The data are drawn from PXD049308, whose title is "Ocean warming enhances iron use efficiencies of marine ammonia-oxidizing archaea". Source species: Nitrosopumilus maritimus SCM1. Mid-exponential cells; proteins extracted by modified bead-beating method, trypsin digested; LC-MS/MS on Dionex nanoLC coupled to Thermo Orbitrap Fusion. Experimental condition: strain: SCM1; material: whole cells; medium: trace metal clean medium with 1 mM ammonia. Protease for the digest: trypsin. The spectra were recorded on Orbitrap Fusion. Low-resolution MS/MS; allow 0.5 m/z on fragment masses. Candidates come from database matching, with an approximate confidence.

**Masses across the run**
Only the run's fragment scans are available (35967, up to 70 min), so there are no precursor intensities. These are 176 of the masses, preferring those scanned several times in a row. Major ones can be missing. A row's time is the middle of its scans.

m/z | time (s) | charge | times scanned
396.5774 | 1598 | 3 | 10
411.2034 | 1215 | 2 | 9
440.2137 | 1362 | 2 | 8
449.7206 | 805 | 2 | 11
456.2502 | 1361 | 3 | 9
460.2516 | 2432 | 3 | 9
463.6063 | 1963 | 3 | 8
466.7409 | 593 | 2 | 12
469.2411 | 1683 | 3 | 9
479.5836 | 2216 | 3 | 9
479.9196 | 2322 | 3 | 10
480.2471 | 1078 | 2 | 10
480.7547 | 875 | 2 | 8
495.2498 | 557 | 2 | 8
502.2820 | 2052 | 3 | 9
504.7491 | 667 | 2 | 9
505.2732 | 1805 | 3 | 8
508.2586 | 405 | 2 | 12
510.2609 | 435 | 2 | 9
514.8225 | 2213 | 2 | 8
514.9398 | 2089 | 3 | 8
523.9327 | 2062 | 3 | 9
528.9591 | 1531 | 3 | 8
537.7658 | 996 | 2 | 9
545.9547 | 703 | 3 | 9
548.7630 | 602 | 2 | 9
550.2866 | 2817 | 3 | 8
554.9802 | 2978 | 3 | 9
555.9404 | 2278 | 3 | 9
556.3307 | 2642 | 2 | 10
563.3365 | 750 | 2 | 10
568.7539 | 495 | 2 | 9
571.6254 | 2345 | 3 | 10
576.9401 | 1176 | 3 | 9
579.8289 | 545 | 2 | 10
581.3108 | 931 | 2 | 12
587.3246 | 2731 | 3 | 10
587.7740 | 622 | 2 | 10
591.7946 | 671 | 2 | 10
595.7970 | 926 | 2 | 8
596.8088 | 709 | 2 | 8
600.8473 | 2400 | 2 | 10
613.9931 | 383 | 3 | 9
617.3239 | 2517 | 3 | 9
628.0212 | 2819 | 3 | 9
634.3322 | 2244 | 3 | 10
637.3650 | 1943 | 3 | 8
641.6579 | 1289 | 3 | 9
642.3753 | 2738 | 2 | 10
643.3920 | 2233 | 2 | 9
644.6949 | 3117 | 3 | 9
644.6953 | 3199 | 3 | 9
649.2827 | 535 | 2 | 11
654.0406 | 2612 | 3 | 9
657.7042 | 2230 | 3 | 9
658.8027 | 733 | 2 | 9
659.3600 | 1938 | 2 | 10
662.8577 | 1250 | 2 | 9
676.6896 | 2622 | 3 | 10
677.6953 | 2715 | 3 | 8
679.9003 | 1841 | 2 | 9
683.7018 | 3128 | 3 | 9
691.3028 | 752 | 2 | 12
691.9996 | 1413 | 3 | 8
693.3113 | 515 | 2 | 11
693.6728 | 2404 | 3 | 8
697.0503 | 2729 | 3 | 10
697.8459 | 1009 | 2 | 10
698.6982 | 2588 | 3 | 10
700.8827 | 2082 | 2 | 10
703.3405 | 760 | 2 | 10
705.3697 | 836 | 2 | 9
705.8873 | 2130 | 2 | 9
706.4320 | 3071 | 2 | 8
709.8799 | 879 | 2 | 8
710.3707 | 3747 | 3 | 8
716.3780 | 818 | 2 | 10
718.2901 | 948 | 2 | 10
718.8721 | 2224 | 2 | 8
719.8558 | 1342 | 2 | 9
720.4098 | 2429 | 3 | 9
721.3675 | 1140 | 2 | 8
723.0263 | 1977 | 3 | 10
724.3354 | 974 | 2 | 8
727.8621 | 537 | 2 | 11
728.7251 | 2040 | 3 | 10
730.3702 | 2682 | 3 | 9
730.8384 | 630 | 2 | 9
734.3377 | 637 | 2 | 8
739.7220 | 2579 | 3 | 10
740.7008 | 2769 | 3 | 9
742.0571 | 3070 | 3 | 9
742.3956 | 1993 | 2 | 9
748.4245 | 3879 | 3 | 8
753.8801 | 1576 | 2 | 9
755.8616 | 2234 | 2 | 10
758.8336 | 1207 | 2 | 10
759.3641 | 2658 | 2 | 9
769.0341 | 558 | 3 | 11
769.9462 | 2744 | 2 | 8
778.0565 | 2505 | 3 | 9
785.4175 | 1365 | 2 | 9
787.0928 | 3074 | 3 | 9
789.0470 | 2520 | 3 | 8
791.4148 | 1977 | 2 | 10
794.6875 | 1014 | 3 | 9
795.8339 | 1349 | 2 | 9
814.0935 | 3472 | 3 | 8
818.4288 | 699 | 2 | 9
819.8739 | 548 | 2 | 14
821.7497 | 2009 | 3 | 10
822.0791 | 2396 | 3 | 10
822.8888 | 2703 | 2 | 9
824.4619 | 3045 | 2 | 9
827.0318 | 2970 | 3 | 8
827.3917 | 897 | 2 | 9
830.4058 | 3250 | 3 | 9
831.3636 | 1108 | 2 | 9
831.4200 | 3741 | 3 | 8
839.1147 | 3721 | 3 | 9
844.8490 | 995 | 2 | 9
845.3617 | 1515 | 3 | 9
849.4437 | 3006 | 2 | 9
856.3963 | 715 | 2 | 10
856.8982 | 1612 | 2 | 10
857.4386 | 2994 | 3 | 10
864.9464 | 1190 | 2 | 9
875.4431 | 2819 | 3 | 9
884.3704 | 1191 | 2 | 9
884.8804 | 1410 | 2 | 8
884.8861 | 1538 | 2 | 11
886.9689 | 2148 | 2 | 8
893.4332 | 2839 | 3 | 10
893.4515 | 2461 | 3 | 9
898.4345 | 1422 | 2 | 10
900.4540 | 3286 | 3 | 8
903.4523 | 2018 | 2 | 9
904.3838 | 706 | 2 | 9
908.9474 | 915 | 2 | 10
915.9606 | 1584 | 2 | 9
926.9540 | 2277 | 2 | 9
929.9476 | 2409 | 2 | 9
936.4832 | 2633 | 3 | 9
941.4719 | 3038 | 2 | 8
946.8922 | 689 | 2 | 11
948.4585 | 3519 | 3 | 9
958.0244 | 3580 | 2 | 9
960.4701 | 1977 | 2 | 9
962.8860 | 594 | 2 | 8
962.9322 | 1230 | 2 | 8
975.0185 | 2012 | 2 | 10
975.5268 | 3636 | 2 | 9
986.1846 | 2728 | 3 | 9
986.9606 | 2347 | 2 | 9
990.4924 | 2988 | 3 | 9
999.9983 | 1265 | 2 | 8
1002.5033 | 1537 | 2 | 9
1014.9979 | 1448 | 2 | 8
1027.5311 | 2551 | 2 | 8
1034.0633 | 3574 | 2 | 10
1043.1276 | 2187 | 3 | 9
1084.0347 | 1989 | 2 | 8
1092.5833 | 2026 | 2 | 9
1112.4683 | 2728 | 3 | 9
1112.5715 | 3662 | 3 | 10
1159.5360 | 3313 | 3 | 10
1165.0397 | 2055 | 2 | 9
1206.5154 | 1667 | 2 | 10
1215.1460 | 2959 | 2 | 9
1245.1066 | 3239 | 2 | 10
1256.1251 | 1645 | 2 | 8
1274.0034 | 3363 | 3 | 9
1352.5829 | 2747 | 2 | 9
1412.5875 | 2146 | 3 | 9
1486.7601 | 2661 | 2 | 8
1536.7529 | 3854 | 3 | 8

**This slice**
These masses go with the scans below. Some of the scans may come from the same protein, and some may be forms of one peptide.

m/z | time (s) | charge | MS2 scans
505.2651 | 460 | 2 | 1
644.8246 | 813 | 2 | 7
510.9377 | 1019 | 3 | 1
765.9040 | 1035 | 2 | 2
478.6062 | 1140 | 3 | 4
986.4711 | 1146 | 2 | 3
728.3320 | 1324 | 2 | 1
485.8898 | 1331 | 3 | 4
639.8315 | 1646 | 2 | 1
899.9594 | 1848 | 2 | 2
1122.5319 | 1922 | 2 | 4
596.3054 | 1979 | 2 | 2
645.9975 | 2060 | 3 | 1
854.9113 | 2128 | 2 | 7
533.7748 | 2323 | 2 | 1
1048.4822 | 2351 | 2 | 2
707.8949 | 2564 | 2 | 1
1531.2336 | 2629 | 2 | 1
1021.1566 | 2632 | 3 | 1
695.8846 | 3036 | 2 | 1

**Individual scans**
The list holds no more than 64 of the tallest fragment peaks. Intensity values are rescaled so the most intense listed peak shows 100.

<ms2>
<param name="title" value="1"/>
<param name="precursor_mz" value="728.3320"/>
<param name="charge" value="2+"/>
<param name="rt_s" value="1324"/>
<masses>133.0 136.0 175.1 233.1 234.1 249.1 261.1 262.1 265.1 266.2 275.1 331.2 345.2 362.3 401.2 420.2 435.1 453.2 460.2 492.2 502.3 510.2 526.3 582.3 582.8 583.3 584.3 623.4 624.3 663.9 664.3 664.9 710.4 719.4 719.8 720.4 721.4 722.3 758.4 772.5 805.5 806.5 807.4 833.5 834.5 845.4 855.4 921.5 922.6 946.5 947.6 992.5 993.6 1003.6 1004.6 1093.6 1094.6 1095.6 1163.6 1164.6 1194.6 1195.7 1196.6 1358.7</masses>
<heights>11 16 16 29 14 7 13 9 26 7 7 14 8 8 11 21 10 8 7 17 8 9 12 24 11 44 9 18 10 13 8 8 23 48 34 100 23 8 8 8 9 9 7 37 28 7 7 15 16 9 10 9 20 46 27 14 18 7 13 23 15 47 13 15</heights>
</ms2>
Top candidate: EYC[Carbamidomethyl]GLIHYNMR (confidence 99%)
Assigned peaks:
ion	m/z
immonium Y	136.0
y1+	175.1
a2+	265.1
b2-H2O+	275.1
y3+	420.2
b3-H2O+	435.1
b3+	453.2
b4-H2O+	492.2
y8++	502.3
b4+	510.2
y9++	582.3
y4+	583.3
y4+ 13C	584.3
b5+	623.4
y10++	663.9
precursor-H2O++	719.4
y5+	720.4
y5+ 13C	721.4
y6+	833.5
a7+	845.4
b7-H2O+	855.4
y7+	946.5
y8+	1003.6
y8+ 13C	1004.6
y9+	1163.6

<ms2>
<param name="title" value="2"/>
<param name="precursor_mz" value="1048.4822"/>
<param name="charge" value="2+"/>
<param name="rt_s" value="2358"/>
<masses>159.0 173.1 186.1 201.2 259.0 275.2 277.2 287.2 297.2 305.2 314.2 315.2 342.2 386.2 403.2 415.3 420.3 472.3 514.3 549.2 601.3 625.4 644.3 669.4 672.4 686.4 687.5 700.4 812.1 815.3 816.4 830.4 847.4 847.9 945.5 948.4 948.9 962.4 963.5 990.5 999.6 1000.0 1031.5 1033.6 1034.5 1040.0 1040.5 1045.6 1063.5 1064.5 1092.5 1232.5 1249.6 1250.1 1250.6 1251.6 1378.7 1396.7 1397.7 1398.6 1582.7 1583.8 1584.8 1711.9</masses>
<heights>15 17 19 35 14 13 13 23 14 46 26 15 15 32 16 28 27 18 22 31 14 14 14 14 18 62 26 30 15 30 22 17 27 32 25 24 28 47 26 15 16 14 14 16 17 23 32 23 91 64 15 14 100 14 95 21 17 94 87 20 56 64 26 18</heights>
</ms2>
Top candidate: VTGQQWFWTFEHEDGTK (confidence 99%)
Assigned peaks:
ion	m/z
immonium W	159.0
a2+	173.1
b2+	201.2
y3-H2O+	287.2
y3+	305.2
b4+	386.2
y4-NH3+	403.2
y4+	420.3
b5+	514.3
y5+	549.2
y10++	625.4
y6-NH3+	669.4
a6+	672.4
y6+	686.4
y6+ 13C	687.5
b6+	700.4
y7+	815.3
b7-NH3+	830.4
b7+	847.4
y8-NH3+	945.5
y15++	948.4
y8+	962.4
y8+ 13C	963.5
b8+	1033.6
y9+	1063.5
y9+ 13C	1064.5
y10-NH3+	1232.5
y10+	1249.6
y11-H2O+	1378.7
y11+	1396.7
y11+ 13C	1397.7
y12+	1582.7
y12+ 13C	1583.8

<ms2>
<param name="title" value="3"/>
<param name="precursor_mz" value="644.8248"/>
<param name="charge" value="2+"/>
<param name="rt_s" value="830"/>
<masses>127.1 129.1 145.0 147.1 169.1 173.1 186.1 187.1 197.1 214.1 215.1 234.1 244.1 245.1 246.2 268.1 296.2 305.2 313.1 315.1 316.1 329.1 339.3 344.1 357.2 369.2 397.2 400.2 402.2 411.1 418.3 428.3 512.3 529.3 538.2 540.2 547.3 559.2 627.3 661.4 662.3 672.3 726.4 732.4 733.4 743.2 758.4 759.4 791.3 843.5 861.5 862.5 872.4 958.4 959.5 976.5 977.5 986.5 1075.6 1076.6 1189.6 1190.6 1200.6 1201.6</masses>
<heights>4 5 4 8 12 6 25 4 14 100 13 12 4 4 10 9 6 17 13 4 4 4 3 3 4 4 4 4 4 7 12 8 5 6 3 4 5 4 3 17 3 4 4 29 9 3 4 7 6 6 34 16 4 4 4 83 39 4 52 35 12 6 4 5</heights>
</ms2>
Top candidate: VNVDEANELASK (confidence 99%)
Assigned peaks:
ion	m/z
y1-H2O+	129.1
y1+	147.1
a2+	186.1
b2-NH3+	197.1
b2+	214.1
y2+	234.1
b3-NH3+	296.2
y3+	305.2
b3+	313.1
b4-NH3+	411.1
y4+	418.3
b4+	428.3
b5-NH3+	540.2
y5+	547.3
y6+	661.4
y6+ 13C	662.3
y7+	732.4
y7+ 13C	733.4
y8+	861.5
y8+ 13C	862.5
y9-H2O+	958.4
y9-NH3+	959.5
y9+	976.5
y9+ 13C	977.5
y10+	1075.6
y10+ 13C	1076.6
y11+	1189.6
y11+ 13C	1190.6

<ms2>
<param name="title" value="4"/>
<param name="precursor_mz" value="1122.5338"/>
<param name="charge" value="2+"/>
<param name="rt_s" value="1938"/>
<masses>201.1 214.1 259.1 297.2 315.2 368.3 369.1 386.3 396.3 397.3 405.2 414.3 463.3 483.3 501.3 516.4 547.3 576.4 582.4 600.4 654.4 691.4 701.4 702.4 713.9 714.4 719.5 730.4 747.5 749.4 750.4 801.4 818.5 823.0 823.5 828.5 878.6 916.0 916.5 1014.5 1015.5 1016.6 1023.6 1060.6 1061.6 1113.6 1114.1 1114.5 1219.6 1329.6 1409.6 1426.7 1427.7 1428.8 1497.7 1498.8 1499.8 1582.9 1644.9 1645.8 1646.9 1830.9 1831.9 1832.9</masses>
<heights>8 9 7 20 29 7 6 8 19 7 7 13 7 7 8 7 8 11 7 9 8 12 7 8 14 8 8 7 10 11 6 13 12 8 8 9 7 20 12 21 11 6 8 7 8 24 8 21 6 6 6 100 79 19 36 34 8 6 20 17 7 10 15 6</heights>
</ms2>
Top candidate: VNTVWFAPTDVGEHDIQC[Carbamidomethyl]R (confidence 99%)
Assigned peaks:
ion	m/z
b2+	214.1
b3-H2O+	297.2
b3+	315.2
a4+	386.3
b4-H2O+	396.3
b4+	414.3
y3+	463.3
y4+	576.4
b5-H2O+	582.4
b5+	600.4
y5+	691.4
y12++	713.9
a6+	719.5
b6-NH3+	730.4
b6+	747.5
y13++	749.4
b7-NH3+	801.4
b7+	818.5
y14++	823.0
y6+	828.5
y15++	916.0
y8+	1014.5
y8+ 13C	1015.5
y11+	1329.6
y12-NH3+	1409.6
y12+	1426.7
y12+ 13C	1427.7
y13+	1497.7
y13+ 13C	1498.8
y14+	1644.9
y14+ 13C	1645.8
y15+	1830.9

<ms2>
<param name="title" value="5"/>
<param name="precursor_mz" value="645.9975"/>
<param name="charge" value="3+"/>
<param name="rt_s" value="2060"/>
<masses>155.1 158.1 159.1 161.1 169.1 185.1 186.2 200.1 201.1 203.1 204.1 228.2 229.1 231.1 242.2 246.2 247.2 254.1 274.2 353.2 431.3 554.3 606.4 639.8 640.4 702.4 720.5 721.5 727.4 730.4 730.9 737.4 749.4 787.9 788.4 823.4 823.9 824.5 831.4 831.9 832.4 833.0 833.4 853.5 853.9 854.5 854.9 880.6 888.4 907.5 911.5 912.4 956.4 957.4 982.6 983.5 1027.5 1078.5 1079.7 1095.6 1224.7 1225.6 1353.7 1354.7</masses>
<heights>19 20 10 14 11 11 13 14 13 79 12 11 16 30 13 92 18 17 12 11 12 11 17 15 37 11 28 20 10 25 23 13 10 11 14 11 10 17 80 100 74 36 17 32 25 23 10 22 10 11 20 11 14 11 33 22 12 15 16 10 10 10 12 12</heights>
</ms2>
Top candidate: MVGPVVEELASDYDGKVK (confidence 99%)
Assigned peaks:
ion	m/z
a2+	203.1
y2-H2O+	228.2
b2+	231.1
y2+	246.2
y4+	431.3
b8-H2O+	823.4
y7+	824.5
y16++	853.5
y8+	911.5
y8+ 13C	912.4
y9+	982.6
y9+ 13C	983.5
y10+	1095.6
y11+	1224.7
y12+	1353.7
y12+ 13C	1354.7

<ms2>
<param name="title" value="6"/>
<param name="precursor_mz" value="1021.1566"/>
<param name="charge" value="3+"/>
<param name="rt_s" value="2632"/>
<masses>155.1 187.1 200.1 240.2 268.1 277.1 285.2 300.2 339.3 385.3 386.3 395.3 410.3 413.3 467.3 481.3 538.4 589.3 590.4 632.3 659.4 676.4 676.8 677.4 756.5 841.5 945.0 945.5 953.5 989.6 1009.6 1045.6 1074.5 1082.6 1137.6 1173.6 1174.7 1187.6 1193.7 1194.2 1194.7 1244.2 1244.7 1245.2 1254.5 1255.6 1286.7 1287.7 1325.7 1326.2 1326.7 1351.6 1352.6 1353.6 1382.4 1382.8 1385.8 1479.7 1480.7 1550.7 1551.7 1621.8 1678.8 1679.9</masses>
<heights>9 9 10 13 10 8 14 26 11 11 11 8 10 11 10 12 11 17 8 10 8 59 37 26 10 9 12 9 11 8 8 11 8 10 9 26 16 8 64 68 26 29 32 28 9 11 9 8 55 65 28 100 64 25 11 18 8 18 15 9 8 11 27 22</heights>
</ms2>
Top candidate: NGLTSTGPLGFQPGIAAGAPGDENYSPMWR (confidence 99%)
Assigned peaks:
ion	m/z
b2-NH3+	155.1
b3-NH3+	268.1
b3+	285.2
y4+	589.3
y4+ 13C	590.4
y5-NH3+	659.4
y5+	676.4
b16++	756.5
b9+	841.5
y18++	945.0
y7+	953.5
b11+	1045.6
y8+	1082.6
b12+	1173.6
b12+ 13C	1174.7
b25++	1193.7
y24++	1244.7
y10+	1254.5
y11+	1351.6
y11+ 13C	1352.6
y13+	1479.7
y13+ 13C	1480.7
y14+	1550.7
y14+ 13C	1551.7
y15+	1621.8

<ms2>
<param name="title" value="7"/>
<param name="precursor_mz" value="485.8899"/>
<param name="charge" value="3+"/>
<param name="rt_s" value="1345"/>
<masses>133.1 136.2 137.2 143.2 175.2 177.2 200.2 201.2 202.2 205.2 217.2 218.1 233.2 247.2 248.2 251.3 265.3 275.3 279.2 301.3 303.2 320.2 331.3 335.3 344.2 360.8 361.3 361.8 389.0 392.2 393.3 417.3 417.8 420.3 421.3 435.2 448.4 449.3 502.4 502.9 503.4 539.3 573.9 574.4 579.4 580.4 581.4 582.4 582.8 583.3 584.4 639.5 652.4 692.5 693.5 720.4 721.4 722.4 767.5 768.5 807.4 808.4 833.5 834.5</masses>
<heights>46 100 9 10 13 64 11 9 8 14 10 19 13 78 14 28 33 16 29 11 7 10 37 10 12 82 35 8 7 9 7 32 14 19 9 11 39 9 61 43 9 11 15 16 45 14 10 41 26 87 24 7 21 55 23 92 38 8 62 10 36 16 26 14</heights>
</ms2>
The same neutral mass as scan 1, at another charge and at about the same time. Shared peaks include scan 1's y1+, y3+, y4+, y5+, y6+, y8++ and y9++.
Top candidate: EYC[Carbamidomethyl]GLIHYNMR (confidence 99%)
Assigned peaks:
ion	m/z
immonium Y	136.2
y1+	175.2
a2+	265.3
b2-H2O+	275.3
b5-H2O++	303.2
y5++	360.8
y6++	417.3
y3+	420.3
b3-H2O+	435.2
y8++	502.4
y9++	582.4
y4+	583.3
y4+ 13C	584.4
y5+	720.4
y5+ 13C	721.4
y6+	833.5
y6+ 13C	834.5

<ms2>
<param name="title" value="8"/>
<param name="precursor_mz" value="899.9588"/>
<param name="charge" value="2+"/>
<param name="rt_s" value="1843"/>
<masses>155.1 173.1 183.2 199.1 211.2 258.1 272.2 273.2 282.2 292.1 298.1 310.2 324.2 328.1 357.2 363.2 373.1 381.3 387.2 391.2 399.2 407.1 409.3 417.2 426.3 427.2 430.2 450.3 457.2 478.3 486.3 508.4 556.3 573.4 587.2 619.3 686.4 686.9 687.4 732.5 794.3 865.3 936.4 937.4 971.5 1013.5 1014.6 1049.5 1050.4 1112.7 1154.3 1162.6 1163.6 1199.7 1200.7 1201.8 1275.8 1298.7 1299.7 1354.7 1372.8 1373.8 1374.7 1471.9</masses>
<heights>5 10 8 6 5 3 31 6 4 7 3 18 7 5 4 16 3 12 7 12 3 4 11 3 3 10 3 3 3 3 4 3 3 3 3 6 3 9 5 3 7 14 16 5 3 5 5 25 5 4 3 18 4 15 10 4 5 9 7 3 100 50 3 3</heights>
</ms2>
Top candidate: EPTVPIILAANDDTSDK (confidence 99%)
Assigned peaks:
ion	m/z
a2+	199.1
b3-H2O+	310.2
b3+	328.1
a4+	399.2
b4-H2O+	409.3
b4+	427.2
y4+	450.3
b6-H2O+	619.3
y13++	686.9
b7-H2O+	732.5
y7+	794.3
y8+	865.3
y9+	936.4
y9+ 13C	937.4
y10+	1049.5
y10+ 13C	1050.4
y11+	1162.6
y11+ 13C	1163.6
y12+	1275.8
y13-H2O+	1354.7
y13+	1372.8
y13+ 13C	1373.8
y14+	1471.9

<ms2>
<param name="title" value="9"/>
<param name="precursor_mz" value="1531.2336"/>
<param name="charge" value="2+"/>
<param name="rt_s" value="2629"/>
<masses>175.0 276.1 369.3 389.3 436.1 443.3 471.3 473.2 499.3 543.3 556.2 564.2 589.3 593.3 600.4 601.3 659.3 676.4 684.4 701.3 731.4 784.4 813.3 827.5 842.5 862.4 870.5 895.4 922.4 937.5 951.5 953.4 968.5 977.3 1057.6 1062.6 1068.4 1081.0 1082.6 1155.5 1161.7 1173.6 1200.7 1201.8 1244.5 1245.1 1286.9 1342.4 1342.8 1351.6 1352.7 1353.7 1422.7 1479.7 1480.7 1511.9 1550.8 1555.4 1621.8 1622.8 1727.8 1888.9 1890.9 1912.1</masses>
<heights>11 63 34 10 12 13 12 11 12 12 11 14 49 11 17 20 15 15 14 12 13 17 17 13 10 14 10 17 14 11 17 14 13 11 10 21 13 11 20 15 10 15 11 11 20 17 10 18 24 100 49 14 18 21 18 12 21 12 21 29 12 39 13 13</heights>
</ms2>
Same neutral mass as scan 6, in a different charge state and at about the same time. Recurring here: that scan's b12+, y4+, y5+, y7+, y11+, y13+, y14+ and y15+.
Top candidate: NGLTSTGPLGFQPGIAAGAPGDENYSPMWR (confidence 90%)
Assigned peaks:
ion	m/z
y1+	175.0
b4-NH3+	369.3
b5+	473.2
y4+	589.3
y5-NH3+	659.3
y5+	676.4
a10+	870.5
y7+	953.4
y8+ or y20++	1082.6
b12+	1173.6
y11+	1351.6
y11+ 13C	1352.7
y12+ or b15-H2O+	1422.7
y13+	1479.7
y13+ 13C	1480.7
b16+	1511.9
y14+	1550.8
y15+	1621.8
y18+	1888.9

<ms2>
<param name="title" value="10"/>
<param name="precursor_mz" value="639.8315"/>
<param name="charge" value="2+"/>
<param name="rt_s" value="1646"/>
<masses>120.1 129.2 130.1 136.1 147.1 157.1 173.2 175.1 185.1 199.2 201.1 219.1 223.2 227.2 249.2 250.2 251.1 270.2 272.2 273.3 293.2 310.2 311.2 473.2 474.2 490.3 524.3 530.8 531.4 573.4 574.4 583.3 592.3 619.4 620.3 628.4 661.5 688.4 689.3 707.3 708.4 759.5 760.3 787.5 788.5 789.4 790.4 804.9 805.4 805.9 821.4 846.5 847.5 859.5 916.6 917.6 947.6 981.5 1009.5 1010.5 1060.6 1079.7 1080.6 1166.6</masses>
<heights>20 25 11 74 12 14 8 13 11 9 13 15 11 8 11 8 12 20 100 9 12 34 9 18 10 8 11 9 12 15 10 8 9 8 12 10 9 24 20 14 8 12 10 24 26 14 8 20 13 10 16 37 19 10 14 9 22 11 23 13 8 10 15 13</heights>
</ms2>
Top candidate: GVLYSMQIDPR (confidence 99%)
Assigned peaks:
ion	m/z
a2+	129.2
immonium Y	136.1
b2+	157.1
y1+	175.1
b3+	270.2
y2+	272.2
y5+	628.4
y6+	759.5
y7+	846.5
y7+ 13C	847.5
y8+	1009.5
y8+ 13C	1010.5

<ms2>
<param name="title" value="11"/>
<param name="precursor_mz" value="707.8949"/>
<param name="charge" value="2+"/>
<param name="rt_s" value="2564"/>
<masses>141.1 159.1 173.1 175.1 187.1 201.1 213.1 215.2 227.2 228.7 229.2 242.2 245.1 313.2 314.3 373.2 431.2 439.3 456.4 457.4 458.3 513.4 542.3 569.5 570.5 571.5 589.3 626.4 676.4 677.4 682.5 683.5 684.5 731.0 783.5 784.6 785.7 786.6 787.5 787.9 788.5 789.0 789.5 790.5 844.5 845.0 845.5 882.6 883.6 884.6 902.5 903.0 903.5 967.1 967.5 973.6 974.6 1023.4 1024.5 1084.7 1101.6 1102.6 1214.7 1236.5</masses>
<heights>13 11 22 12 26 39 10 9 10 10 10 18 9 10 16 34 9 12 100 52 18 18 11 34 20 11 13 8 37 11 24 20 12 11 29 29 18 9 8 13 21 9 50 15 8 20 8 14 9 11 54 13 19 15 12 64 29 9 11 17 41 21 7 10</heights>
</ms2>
Top candidate: SLIQAILSSEPEK (confidence 99%)
Assigned peaks:
ion	m/z
a2+	173.1
b2+	201.1
b3+	314.3
y3+	373.2
b5+	513.4
y5+	589.3
b6+	626.4
y6+	676.4
y6+ 13C	677.4
y7+	789.5
y7+ 13C	790.5
y8+	902.5
y9+	973.6
y9+ 13C	974.6
b10-H2O+	1024.5
y10+	1101.6
y10+ 13C	1102.6
y11+	1214.7

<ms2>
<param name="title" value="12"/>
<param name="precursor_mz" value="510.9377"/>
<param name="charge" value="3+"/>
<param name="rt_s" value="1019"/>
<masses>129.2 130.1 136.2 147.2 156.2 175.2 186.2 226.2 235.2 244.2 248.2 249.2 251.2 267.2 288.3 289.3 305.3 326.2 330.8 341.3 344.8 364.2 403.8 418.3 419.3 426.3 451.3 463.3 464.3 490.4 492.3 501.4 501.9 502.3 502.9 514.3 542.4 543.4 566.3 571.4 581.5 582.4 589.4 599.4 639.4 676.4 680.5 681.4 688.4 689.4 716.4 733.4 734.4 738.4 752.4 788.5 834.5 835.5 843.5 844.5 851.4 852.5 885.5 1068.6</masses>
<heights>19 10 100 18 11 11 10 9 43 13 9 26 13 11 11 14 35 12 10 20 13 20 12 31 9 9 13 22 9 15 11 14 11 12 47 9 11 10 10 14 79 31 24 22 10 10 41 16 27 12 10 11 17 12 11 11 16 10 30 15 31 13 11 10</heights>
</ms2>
Top candidate: VPHEPQYVYIGTK (confidence 99%)
Assigned peaks:
ion	m/z
y1-H2O+	129.2
immonium Y	136.2
y1+	147.2
y2+	248.2
y3-NH3+	288.3
y3+	305.3
b6++	344.8
y4+	418.3
y4+ 13C	419.3
b7++	426.3
b4+	463.3
b4+ 13C	464.3
b5-H2O+	542.4
y5+	581.5
y5+ 13C	582.4
y10++	599.4
y6+	680.5
y6+ 13C	681.4
b6+	688.4
b6+ 13C	689.4
y12++	716.4
y7+	843.5
y7+ 13C	844.5
b7+	851.4
b7+ 13C	852.5
y9+	1068.6

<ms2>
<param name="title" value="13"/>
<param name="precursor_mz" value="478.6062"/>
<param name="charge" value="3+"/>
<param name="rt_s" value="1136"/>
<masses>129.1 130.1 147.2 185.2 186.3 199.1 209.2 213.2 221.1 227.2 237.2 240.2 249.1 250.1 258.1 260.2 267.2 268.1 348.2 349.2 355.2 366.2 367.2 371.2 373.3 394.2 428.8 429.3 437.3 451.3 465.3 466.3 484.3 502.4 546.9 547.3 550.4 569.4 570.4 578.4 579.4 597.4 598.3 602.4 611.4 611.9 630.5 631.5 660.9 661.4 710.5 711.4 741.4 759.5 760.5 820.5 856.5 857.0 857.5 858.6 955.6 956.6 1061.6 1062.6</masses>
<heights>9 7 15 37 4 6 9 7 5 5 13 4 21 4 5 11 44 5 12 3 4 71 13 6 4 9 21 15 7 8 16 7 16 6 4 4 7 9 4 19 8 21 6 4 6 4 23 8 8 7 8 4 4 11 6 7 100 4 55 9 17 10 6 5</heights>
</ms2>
Top candidate: LVEHVPEGAEIIK (confidence 99%)
Assigned peaks:
ion	m/z
y1-H2O+	129.1
y1+	147.2
a2+	185.2
b2+	213.2
b4++	240.2
y2+	260.2
y3+	373.3
y8++	428.8
a4+	451.3
y4-H2O+	484.3
y4+	502.4
y10++	546.9
a5+	550.4
b5+	578.4
b5+ 13C	579.4
y11-H2O++	602.4
y11++	611.4
y6+	630.5
y6+ 13C	631.5
y12++	660.9
y7-H2O+	741.4
y7+	759.5
y7+ 13C	760.5
y8+	856.5
y9+	955.6
y9+ 13C	956.6
b10+	1061.6
b10+ 13C	1062.6

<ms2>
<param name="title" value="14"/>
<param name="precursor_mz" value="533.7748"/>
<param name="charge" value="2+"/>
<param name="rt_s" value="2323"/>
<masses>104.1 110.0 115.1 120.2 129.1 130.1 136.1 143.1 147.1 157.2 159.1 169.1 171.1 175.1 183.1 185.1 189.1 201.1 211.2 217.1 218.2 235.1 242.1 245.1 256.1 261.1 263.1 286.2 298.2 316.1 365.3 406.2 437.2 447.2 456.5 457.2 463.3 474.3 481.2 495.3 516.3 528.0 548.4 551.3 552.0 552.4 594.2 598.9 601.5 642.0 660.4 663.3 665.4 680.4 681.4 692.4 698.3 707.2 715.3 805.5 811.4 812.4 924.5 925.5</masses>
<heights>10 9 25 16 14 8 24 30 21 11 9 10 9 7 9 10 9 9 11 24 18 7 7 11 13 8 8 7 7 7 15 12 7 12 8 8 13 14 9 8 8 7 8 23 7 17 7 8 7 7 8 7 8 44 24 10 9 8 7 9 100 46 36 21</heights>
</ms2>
Top candidate: AAIMEWFAK (confidence 99%)
Assigned peaks:
ion	m/z
immonium M	104.1
a2+	115.1
immonium F	120.2
y1-H2O+	129.1
b2+	143.1
y1+	147.1
immonium W	159.1
y2+	218.2
b3+	256.1
y3+	365.3
y6++	406.2
b5+	516.3
y4+	551.3
y5-NH3+	663.3
y5+	680.4
y5+ 13C	681.4
y6+	811.4
y6+ 13C	812.4
y7+	924.5
y7+ 13C	925.5

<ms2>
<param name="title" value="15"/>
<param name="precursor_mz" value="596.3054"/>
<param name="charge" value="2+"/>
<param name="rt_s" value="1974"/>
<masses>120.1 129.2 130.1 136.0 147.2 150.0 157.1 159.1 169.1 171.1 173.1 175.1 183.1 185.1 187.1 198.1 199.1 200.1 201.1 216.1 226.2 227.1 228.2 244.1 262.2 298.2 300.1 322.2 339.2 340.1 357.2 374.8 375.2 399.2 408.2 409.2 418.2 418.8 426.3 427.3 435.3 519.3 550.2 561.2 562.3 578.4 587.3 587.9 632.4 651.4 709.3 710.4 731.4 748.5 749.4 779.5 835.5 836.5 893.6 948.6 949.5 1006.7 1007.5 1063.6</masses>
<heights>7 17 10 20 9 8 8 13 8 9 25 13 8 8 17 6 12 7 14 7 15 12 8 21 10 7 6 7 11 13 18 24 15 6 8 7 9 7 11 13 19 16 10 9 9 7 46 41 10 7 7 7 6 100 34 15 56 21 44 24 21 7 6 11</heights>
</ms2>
Top candidate: QDLSPTDLFR (confidence 99%)
Assigned peaks:
ion	m/z
immonium F	120.1
y1-H2O+	157.1
y1+	175.1
a2+	216.1
b2-H2O+	226.2
b2+	244.1
y2+	322.2
b3-H2O+	339.2
b3-NH3+	340.1
b3+	357.2
y6++	374.8
y7++ or y3-NH3+	418.2
b4-H2O+	426.3
b4-NH3+	427.3
y3+	435.3
y4+	550.2
precursor-H2O++	587.3
y5+	651.4
y6-NH3+	731.4
y6+	748.5
y6+ 13C	749.4
y7+	835.5
y7+ 13C	836.5
y8+	948.6
y9+	1063.6

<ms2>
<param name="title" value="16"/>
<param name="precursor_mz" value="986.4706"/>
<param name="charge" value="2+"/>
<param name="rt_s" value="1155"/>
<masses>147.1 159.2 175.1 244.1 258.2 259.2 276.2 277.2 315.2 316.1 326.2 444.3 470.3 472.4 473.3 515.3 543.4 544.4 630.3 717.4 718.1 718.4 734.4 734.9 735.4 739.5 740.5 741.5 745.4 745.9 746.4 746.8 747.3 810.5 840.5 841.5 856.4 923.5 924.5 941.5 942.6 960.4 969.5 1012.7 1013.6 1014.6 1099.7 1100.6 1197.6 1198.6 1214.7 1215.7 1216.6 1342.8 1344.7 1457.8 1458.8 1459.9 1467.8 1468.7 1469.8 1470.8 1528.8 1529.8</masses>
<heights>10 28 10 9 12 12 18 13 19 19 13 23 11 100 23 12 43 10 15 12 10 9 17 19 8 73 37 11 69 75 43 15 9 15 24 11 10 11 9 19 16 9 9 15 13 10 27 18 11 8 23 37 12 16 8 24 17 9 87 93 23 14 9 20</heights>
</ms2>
Top candidate: AGWEADQDSATTPVAPVEK (confidence 99%)
Assigned peaks:
ion	m/z
y1+	147.1
immonium W	159.2
y2+	276.2
b3+	315.2
b4+	444.3
y4+	472.4
y4+ 13C	473.3
b5+	515.3
y5+	543.4
y5+ 13C	544.4
b6+	630.3
y7+	739.5
y7+ 13C	740.5
y8+	840.5
y8+ 13C	841.5
b8-NH3+	856.4
y9+	941.5
b9+	960.4
y10+	1012.7
y11+	1099.7
y11+ 13C	1100.6
y12+	1214.7
y13+	1342.8
y14+	1457.8
y14+ 13C	1458.8
y15+	1528.8

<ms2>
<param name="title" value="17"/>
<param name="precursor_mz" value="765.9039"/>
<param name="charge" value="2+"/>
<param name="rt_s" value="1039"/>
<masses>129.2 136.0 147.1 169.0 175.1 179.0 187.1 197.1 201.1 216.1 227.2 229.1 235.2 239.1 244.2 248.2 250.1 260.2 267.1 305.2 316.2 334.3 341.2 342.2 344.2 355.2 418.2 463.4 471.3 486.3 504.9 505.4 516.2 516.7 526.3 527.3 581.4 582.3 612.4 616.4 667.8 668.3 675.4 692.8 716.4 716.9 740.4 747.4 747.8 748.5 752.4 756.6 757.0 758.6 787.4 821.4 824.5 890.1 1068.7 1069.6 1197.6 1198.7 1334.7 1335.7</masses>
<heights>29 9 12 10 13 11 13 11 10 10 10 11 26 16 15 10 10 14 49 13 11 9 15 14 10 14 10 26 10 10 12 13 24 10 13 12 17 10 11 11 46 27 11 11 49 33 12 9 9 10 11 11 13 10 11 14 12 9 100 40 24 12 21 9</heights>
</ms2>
The same neutral mass as scan 12, in a different charge state and at about the same time. The peaks in common include scan 12's b4+, y1+, y2+, y3+, y4+, y5+, y9+ and y12++.
Top candidate: VPHEPQYVYIGTK (confidence 99%)
Assigned peaks:
ion	m/z
y1-H2O+	129.2
immonium Y	136.0
y1+	147.1
b2+	197.1
y2+	248.2
y3+	305.2
b3-H2O+	316.2
b3+	334.3
y4+	418.2
b4+	463.4
y5+	581.4
y11++	667.8
y12++	716.4
precursor-H2O++	757.0
y9+	1068.7
y9+ 13C	1069.6
y10+	1197.6
y10+ 13C	1198.7
y11+	1334.7
y11+ 13C	1335.7

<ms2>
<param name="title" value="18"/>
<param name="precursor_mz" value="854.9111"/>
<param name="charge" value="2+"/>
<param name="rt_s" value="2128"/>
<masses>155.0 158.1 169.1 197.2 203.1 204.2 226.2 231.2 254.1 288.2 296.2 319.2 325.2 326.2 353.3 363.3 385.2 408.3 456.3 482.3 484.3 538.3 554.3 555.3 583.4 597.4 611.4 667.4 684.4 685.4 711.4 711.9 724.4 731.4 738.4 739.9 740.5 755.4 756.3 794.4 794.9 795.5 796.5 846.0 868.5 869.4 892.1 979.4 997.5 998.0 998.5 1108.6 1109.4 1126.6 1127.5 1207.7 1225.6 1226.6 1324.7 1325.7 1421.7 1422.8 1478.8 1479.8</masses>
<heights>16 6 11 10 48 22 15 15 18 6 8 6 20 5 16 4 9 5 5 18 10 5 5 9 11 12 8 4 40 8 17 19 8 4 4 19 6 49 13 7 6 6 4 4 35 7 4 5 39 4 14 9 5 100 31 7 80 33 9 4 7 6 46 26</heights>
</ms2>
Relative to scan 5, this peptide measures about 227.16 Da lighter. The peaks in common include that scan's b2+. Moved by the same mass: scan 5's y4+ to 204.2 (y2+ here), y7+ to 597.4 (y5+ here), y8+ to 684.4 (y6+ here), y9+ to 755.4 (y7+ here), y10+ to 868.5 (y8+ here).
Top candidate: MVGPVVEELASDYDGK (confidence 99%)
Assigned peaks:
ion	m/z
a2+	203.1
y2+	204.2
b2+	231.2
b3+	288.2
y3+	319.2
b4+	385.2
a5+	456.3
y4+	482.3
b5+	484.3
b6+	583.4
y5+	597.4
y6-NH3+	667.4
y6+	684.4
y6+ 13C	685.4
y13++	711.4
y7-NH3+	738.4
y14++	739.9
y7+	755.4
y7+ 13C	756.3
precursor-H2O++	846.0
y8+	868.5
y8+ 13C	869.4
y9-H2O+	979.4
y9+	997.5
y10-H2O+	1108.6
y10-H2O+ 13C	1109.4
y10+	1126.6
y10+ 13C	1127.5
y11-H2O+	1207.7
y11+	1225.6
y11+ 13C	1226.6
y12+	1324.7
y12+ 13C	1325.7
y13+	1421.7
y13+ 13C	1422.8
y14+	1478.8
y14+ 13C	1479.8

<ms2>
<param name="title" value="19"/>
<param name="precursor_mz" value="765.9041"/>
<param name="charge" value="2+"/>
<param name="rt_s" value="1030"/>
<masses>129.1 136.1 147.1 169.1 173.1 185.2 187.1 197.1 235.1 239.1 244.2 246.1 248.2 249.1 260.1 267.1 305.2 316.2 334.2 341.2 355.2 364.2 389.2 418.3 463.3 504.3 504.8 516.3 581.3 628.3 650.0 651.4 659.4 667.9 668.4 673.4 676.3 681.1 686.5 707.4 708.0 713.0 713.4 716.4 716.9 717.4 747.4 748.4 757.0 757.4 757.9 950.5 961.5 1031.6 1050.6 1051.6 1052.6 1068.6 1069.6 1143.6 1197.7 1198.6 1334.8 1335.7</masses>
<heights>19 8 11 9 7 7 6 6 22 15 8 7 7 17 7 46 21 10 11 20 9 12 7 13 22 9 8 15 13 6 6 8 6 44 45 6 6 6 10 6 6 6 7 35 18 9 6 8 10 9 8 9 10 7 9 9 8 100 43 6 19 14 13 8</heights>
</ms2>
Same precursor as scan 17 and at about the same time. The peaks in common include scan 17's y3+, y4+, y5+, y9+, y10+, y11+, y11++ and y12++.
Top candidate: VPHEPQYVYIGTK (confidence 99%)
Assigned peaks:
ion	m/z
y1-H2O+	129.1
immonium Y	136.1
y1+	147.1
a2+	169.1
b2+	197.1
y2+	248.2
y3+	305.2
b3-H2O+	316.2
b3+	334.2
y4+	418.3
b4+	463.3
y5+	581.3
y11++	667.9
y12-H2O++	707.4
y12++	716.4
precursor-H2O++	757.0
b8+	950.5
y9-H2O+	1050.6
y9-NH3+	1051.6
y9+	1068.6
y9+ 13C	1069.6
y10+	1197.7
y10+ 13C	1198.6
y11+	1334.8
y11+ 13C	1335.7

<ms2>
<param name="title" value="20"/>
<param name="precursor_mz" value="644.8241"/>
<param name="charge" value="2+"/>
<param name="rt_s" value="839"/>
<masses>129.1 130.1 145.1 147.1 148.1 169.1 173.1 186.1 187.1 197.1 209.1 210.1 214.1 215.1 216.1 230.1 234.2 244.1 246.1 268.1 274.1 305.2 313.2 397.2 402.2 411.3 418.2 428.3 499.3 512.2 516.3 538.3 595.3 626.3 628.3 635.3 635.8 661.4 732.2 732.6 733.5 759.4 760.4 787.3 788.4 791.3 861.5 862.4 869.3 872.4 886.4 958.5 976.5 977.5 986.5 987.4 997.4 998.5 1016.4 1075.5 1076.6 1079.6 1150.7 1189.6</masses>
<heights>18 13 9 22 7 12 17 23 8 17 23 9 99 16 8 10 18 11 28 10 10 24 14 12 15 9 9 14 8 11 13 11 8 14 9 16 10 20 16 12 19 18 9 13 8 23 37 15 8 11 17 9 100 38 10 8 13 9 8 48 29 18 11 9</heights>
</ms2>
Same precursor as scan 3 and at about the same time. The peaks in common include that scan's y2+, y3+, y4+, y6+, y8+, y9+, y10+ and y11+.
Top candidate: VNVDEANELASK (confidence 99%)
Assigned peaks:
ion	m/z
y1-H2O+	129.1
y1+	147.1
a2+	186.1
b2-NH3+	197.1
b2+	214.1
y2+	234.2
y3+	305.2
b3+	313.2
y4+	418.2
b4+	428.3
y10++	538.3
y11++	595.3
b6+	628.3
precursor-H2O++	635.8
y6+	661.4
y8+	861.5
y8+ 13C	862.4
y9-H2O+	958.5
y9+	976.5
y9+ 13C	977.5
y10+	1075.5
y10+ 13C	1076.6
y11+	1189.6

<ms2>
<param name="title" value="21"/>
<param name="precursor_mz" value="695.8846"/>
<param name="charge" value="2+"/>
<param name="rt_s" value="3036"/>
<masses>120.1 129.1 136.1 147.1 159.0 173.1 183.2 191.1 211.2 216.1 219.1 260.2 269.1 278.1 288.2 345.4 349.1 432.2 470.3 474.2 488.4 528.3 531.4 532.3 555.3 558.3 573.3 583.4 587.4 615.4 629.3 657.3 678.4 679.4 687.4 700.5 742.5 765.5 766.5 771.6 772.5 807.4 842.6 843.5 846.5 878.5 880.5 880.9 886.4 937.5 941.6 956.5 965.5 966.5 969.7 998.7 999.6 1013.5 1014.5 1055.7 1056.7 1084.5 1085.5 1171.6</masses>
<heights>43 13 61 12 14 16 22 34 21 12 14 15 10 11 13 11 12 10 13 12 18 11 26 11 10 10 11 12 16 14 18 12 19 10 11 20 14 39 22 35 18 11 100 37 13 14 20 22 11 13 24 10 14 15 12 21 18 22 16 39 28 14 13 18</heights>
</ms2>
Top candidate: GDYGGVAALVDILK (confidence 99%)
Assigned peaks:
ion	m/z
y1-H2O+	129.1
immonium Y	136.1
y1+	147.1
b2+	173.1
y2+	260.2
b5-H2O+	432.2
y4+	488.4
y11++	528.3
b6-H2O+	531.4
b6-H2O+ 13C	532.3
y5+	587.4
y6+	700.5
y7+	771.6
y7+ 13C	772.5
y8+	842.6
y8+ 13C	843.5
y9+	941.6
y10+	998.7
y11+	1055.7
y11+ 13C	1056.7

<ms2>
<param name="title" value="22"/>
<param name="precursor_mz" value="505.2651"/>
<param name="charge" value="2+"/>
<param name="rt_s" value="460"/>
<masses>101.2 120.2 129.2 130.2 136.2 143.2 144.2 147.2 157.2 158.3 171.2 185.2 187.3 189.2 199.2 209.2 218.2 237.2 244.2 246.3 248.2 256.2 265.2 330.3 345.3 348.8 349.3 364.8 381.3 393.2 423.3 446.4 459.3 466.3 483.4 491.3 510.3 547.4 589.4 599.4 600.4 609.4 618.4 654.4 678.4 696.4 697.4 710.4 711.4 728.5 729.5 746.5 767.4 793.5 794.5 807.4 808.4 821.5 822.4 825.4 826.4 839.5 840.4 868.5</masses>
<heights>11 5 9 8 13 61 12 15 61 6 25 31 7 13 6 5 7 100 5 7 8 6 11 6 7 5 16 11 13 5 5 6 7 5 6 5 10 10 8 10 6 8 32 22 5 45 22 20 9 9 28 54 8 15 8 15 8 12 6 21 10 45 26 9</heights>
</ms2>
Top candidate: AIEPSYTTK (confidence 99%)
Assigned peaks:
ion	m/z
y1-H2O+	129.2
immonium Y	136.2
y1+	147.2
a2+	157.2
b2+	185.2
y2+	248.2
y6++	348.8
y3+	349.3
b4-H2O+	393.2
y5+	599.4
y6-H2O+	678.4
y6+	696.4
y6+ 13C	697.4
y7-H2O+	807.4
y7+	825.4
y7+ 13C	826.4

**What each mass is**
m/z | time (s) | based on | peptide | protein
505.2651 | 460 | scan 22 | AIEPSYTTK | Nitroreductase (A9A3H5)
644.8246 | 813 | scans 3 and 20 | VNVDEANELASK | Thioredoxin (A9A2X8)
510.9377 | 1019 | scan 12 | VPHEPQYVYIGTK | Nitroreductase (A9A3H5)
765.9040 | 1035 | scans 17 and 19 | VPHEPQYVYIGTK | Nitroreductase (A9A3H5)
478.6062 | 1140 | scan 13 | LVEHVPEGAEIIK | Cytochrome c oxidase subunit II (A9A1V8)
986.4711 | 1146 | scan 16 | AGWEADQDSATTPVAPVEK | DUF7482 domain-containing protein (A9A4D7)
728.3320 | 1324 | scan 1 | EYC[Carbamidomethyl]GLIHYNMR | Cytochrome c oxidase subunit II (A9A1V8)
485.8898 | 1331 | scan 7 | EYC[Carbamidomethyl]GLIHYNMR | Cytochrome c oxidase subunit II (A9A1V8)
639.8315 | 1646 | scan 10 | GVLYSMQIDPR | AAA ATPase central domain protein (A9A338)
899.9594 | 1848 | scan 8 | EPTVPIILAANDDTSDK | AAA ATPase central domain protein (A9A338)
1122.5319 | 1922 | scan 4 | VNTVWFAPTDVGEHDIQC[Carbamidomethyl]R | Cytochrome c oxidase subunit II (A9A1V8)
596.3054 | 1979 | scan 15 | QDLSPTDLFR | Nitroreductase (A9A3H5)
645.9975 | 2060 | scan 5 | MVGPVVEELASDYDGKVK | Thioredoxin (A9A2X8)
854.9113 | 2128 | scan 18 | MVGPVVEELASDYDGK | Thioredoxin (A9A2X8)
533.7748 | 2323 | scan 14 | AAIMEWFAK | AAA ATPase central domain protein (A9A338)
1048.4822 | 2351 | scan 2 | VTGQQWFWTFEHEDGTK | Cytochrome c oxidase subunit II (A9A1V8)
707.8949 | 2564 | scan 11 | SLIQAILSSEPEK | Nitroreductase (A9A3H5)
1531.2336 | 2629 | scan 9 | NGLTSTGPLGFQPGIAAGAPGDENYSPMWR | DUF7482 domain-containing protein (A9A4D7)
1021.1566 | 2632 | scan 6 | NGLTSTGPLGFQPGIAAGAPGDENYSPMWR | DUF7482 domain-containing protein (A9A4D7)
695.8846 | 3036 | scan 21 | GDYGGVAALVDILK | AAA ATPase central domain protein (A9A338)

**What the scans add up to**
- Scans 1, 2, 4, 7 and 13: 4 peptides of Cytochrome c oxidase subunit II (Nmar_0183, A9A1V8). These scans cover residues 33-62 and 104-133 of its 143 residues.
- Scans 3, 5, 18 and 20: 3 peptides of Thioredoxin (Nmar_0210, A9A2X8). These scans cover residues 37-54 and 58-69 of its 108 residues.
- Scans 6, 9 and 16: 2 peptides of DUF7482 domain-containing protein (Nmar_0730, A9A4D7). These scans cover residues 62-80 and 350-379 of its 432 residues.
- Scans 8, 10, 14 and 21: 4 peptides of AAA ATPase central domain protein (Nmar_0270, A9A338). These scans cover residues 22-30, 108-138 and 235-245 of its 385 residues.
- Scans 11, 12, 15, 17, 19 and 22: 4 peptides of Nitroreductase (Nmar_1011, A9A3H5). These scans cover residues 12-20, 103-115, 141-153 and 156-165 of its 329 residues.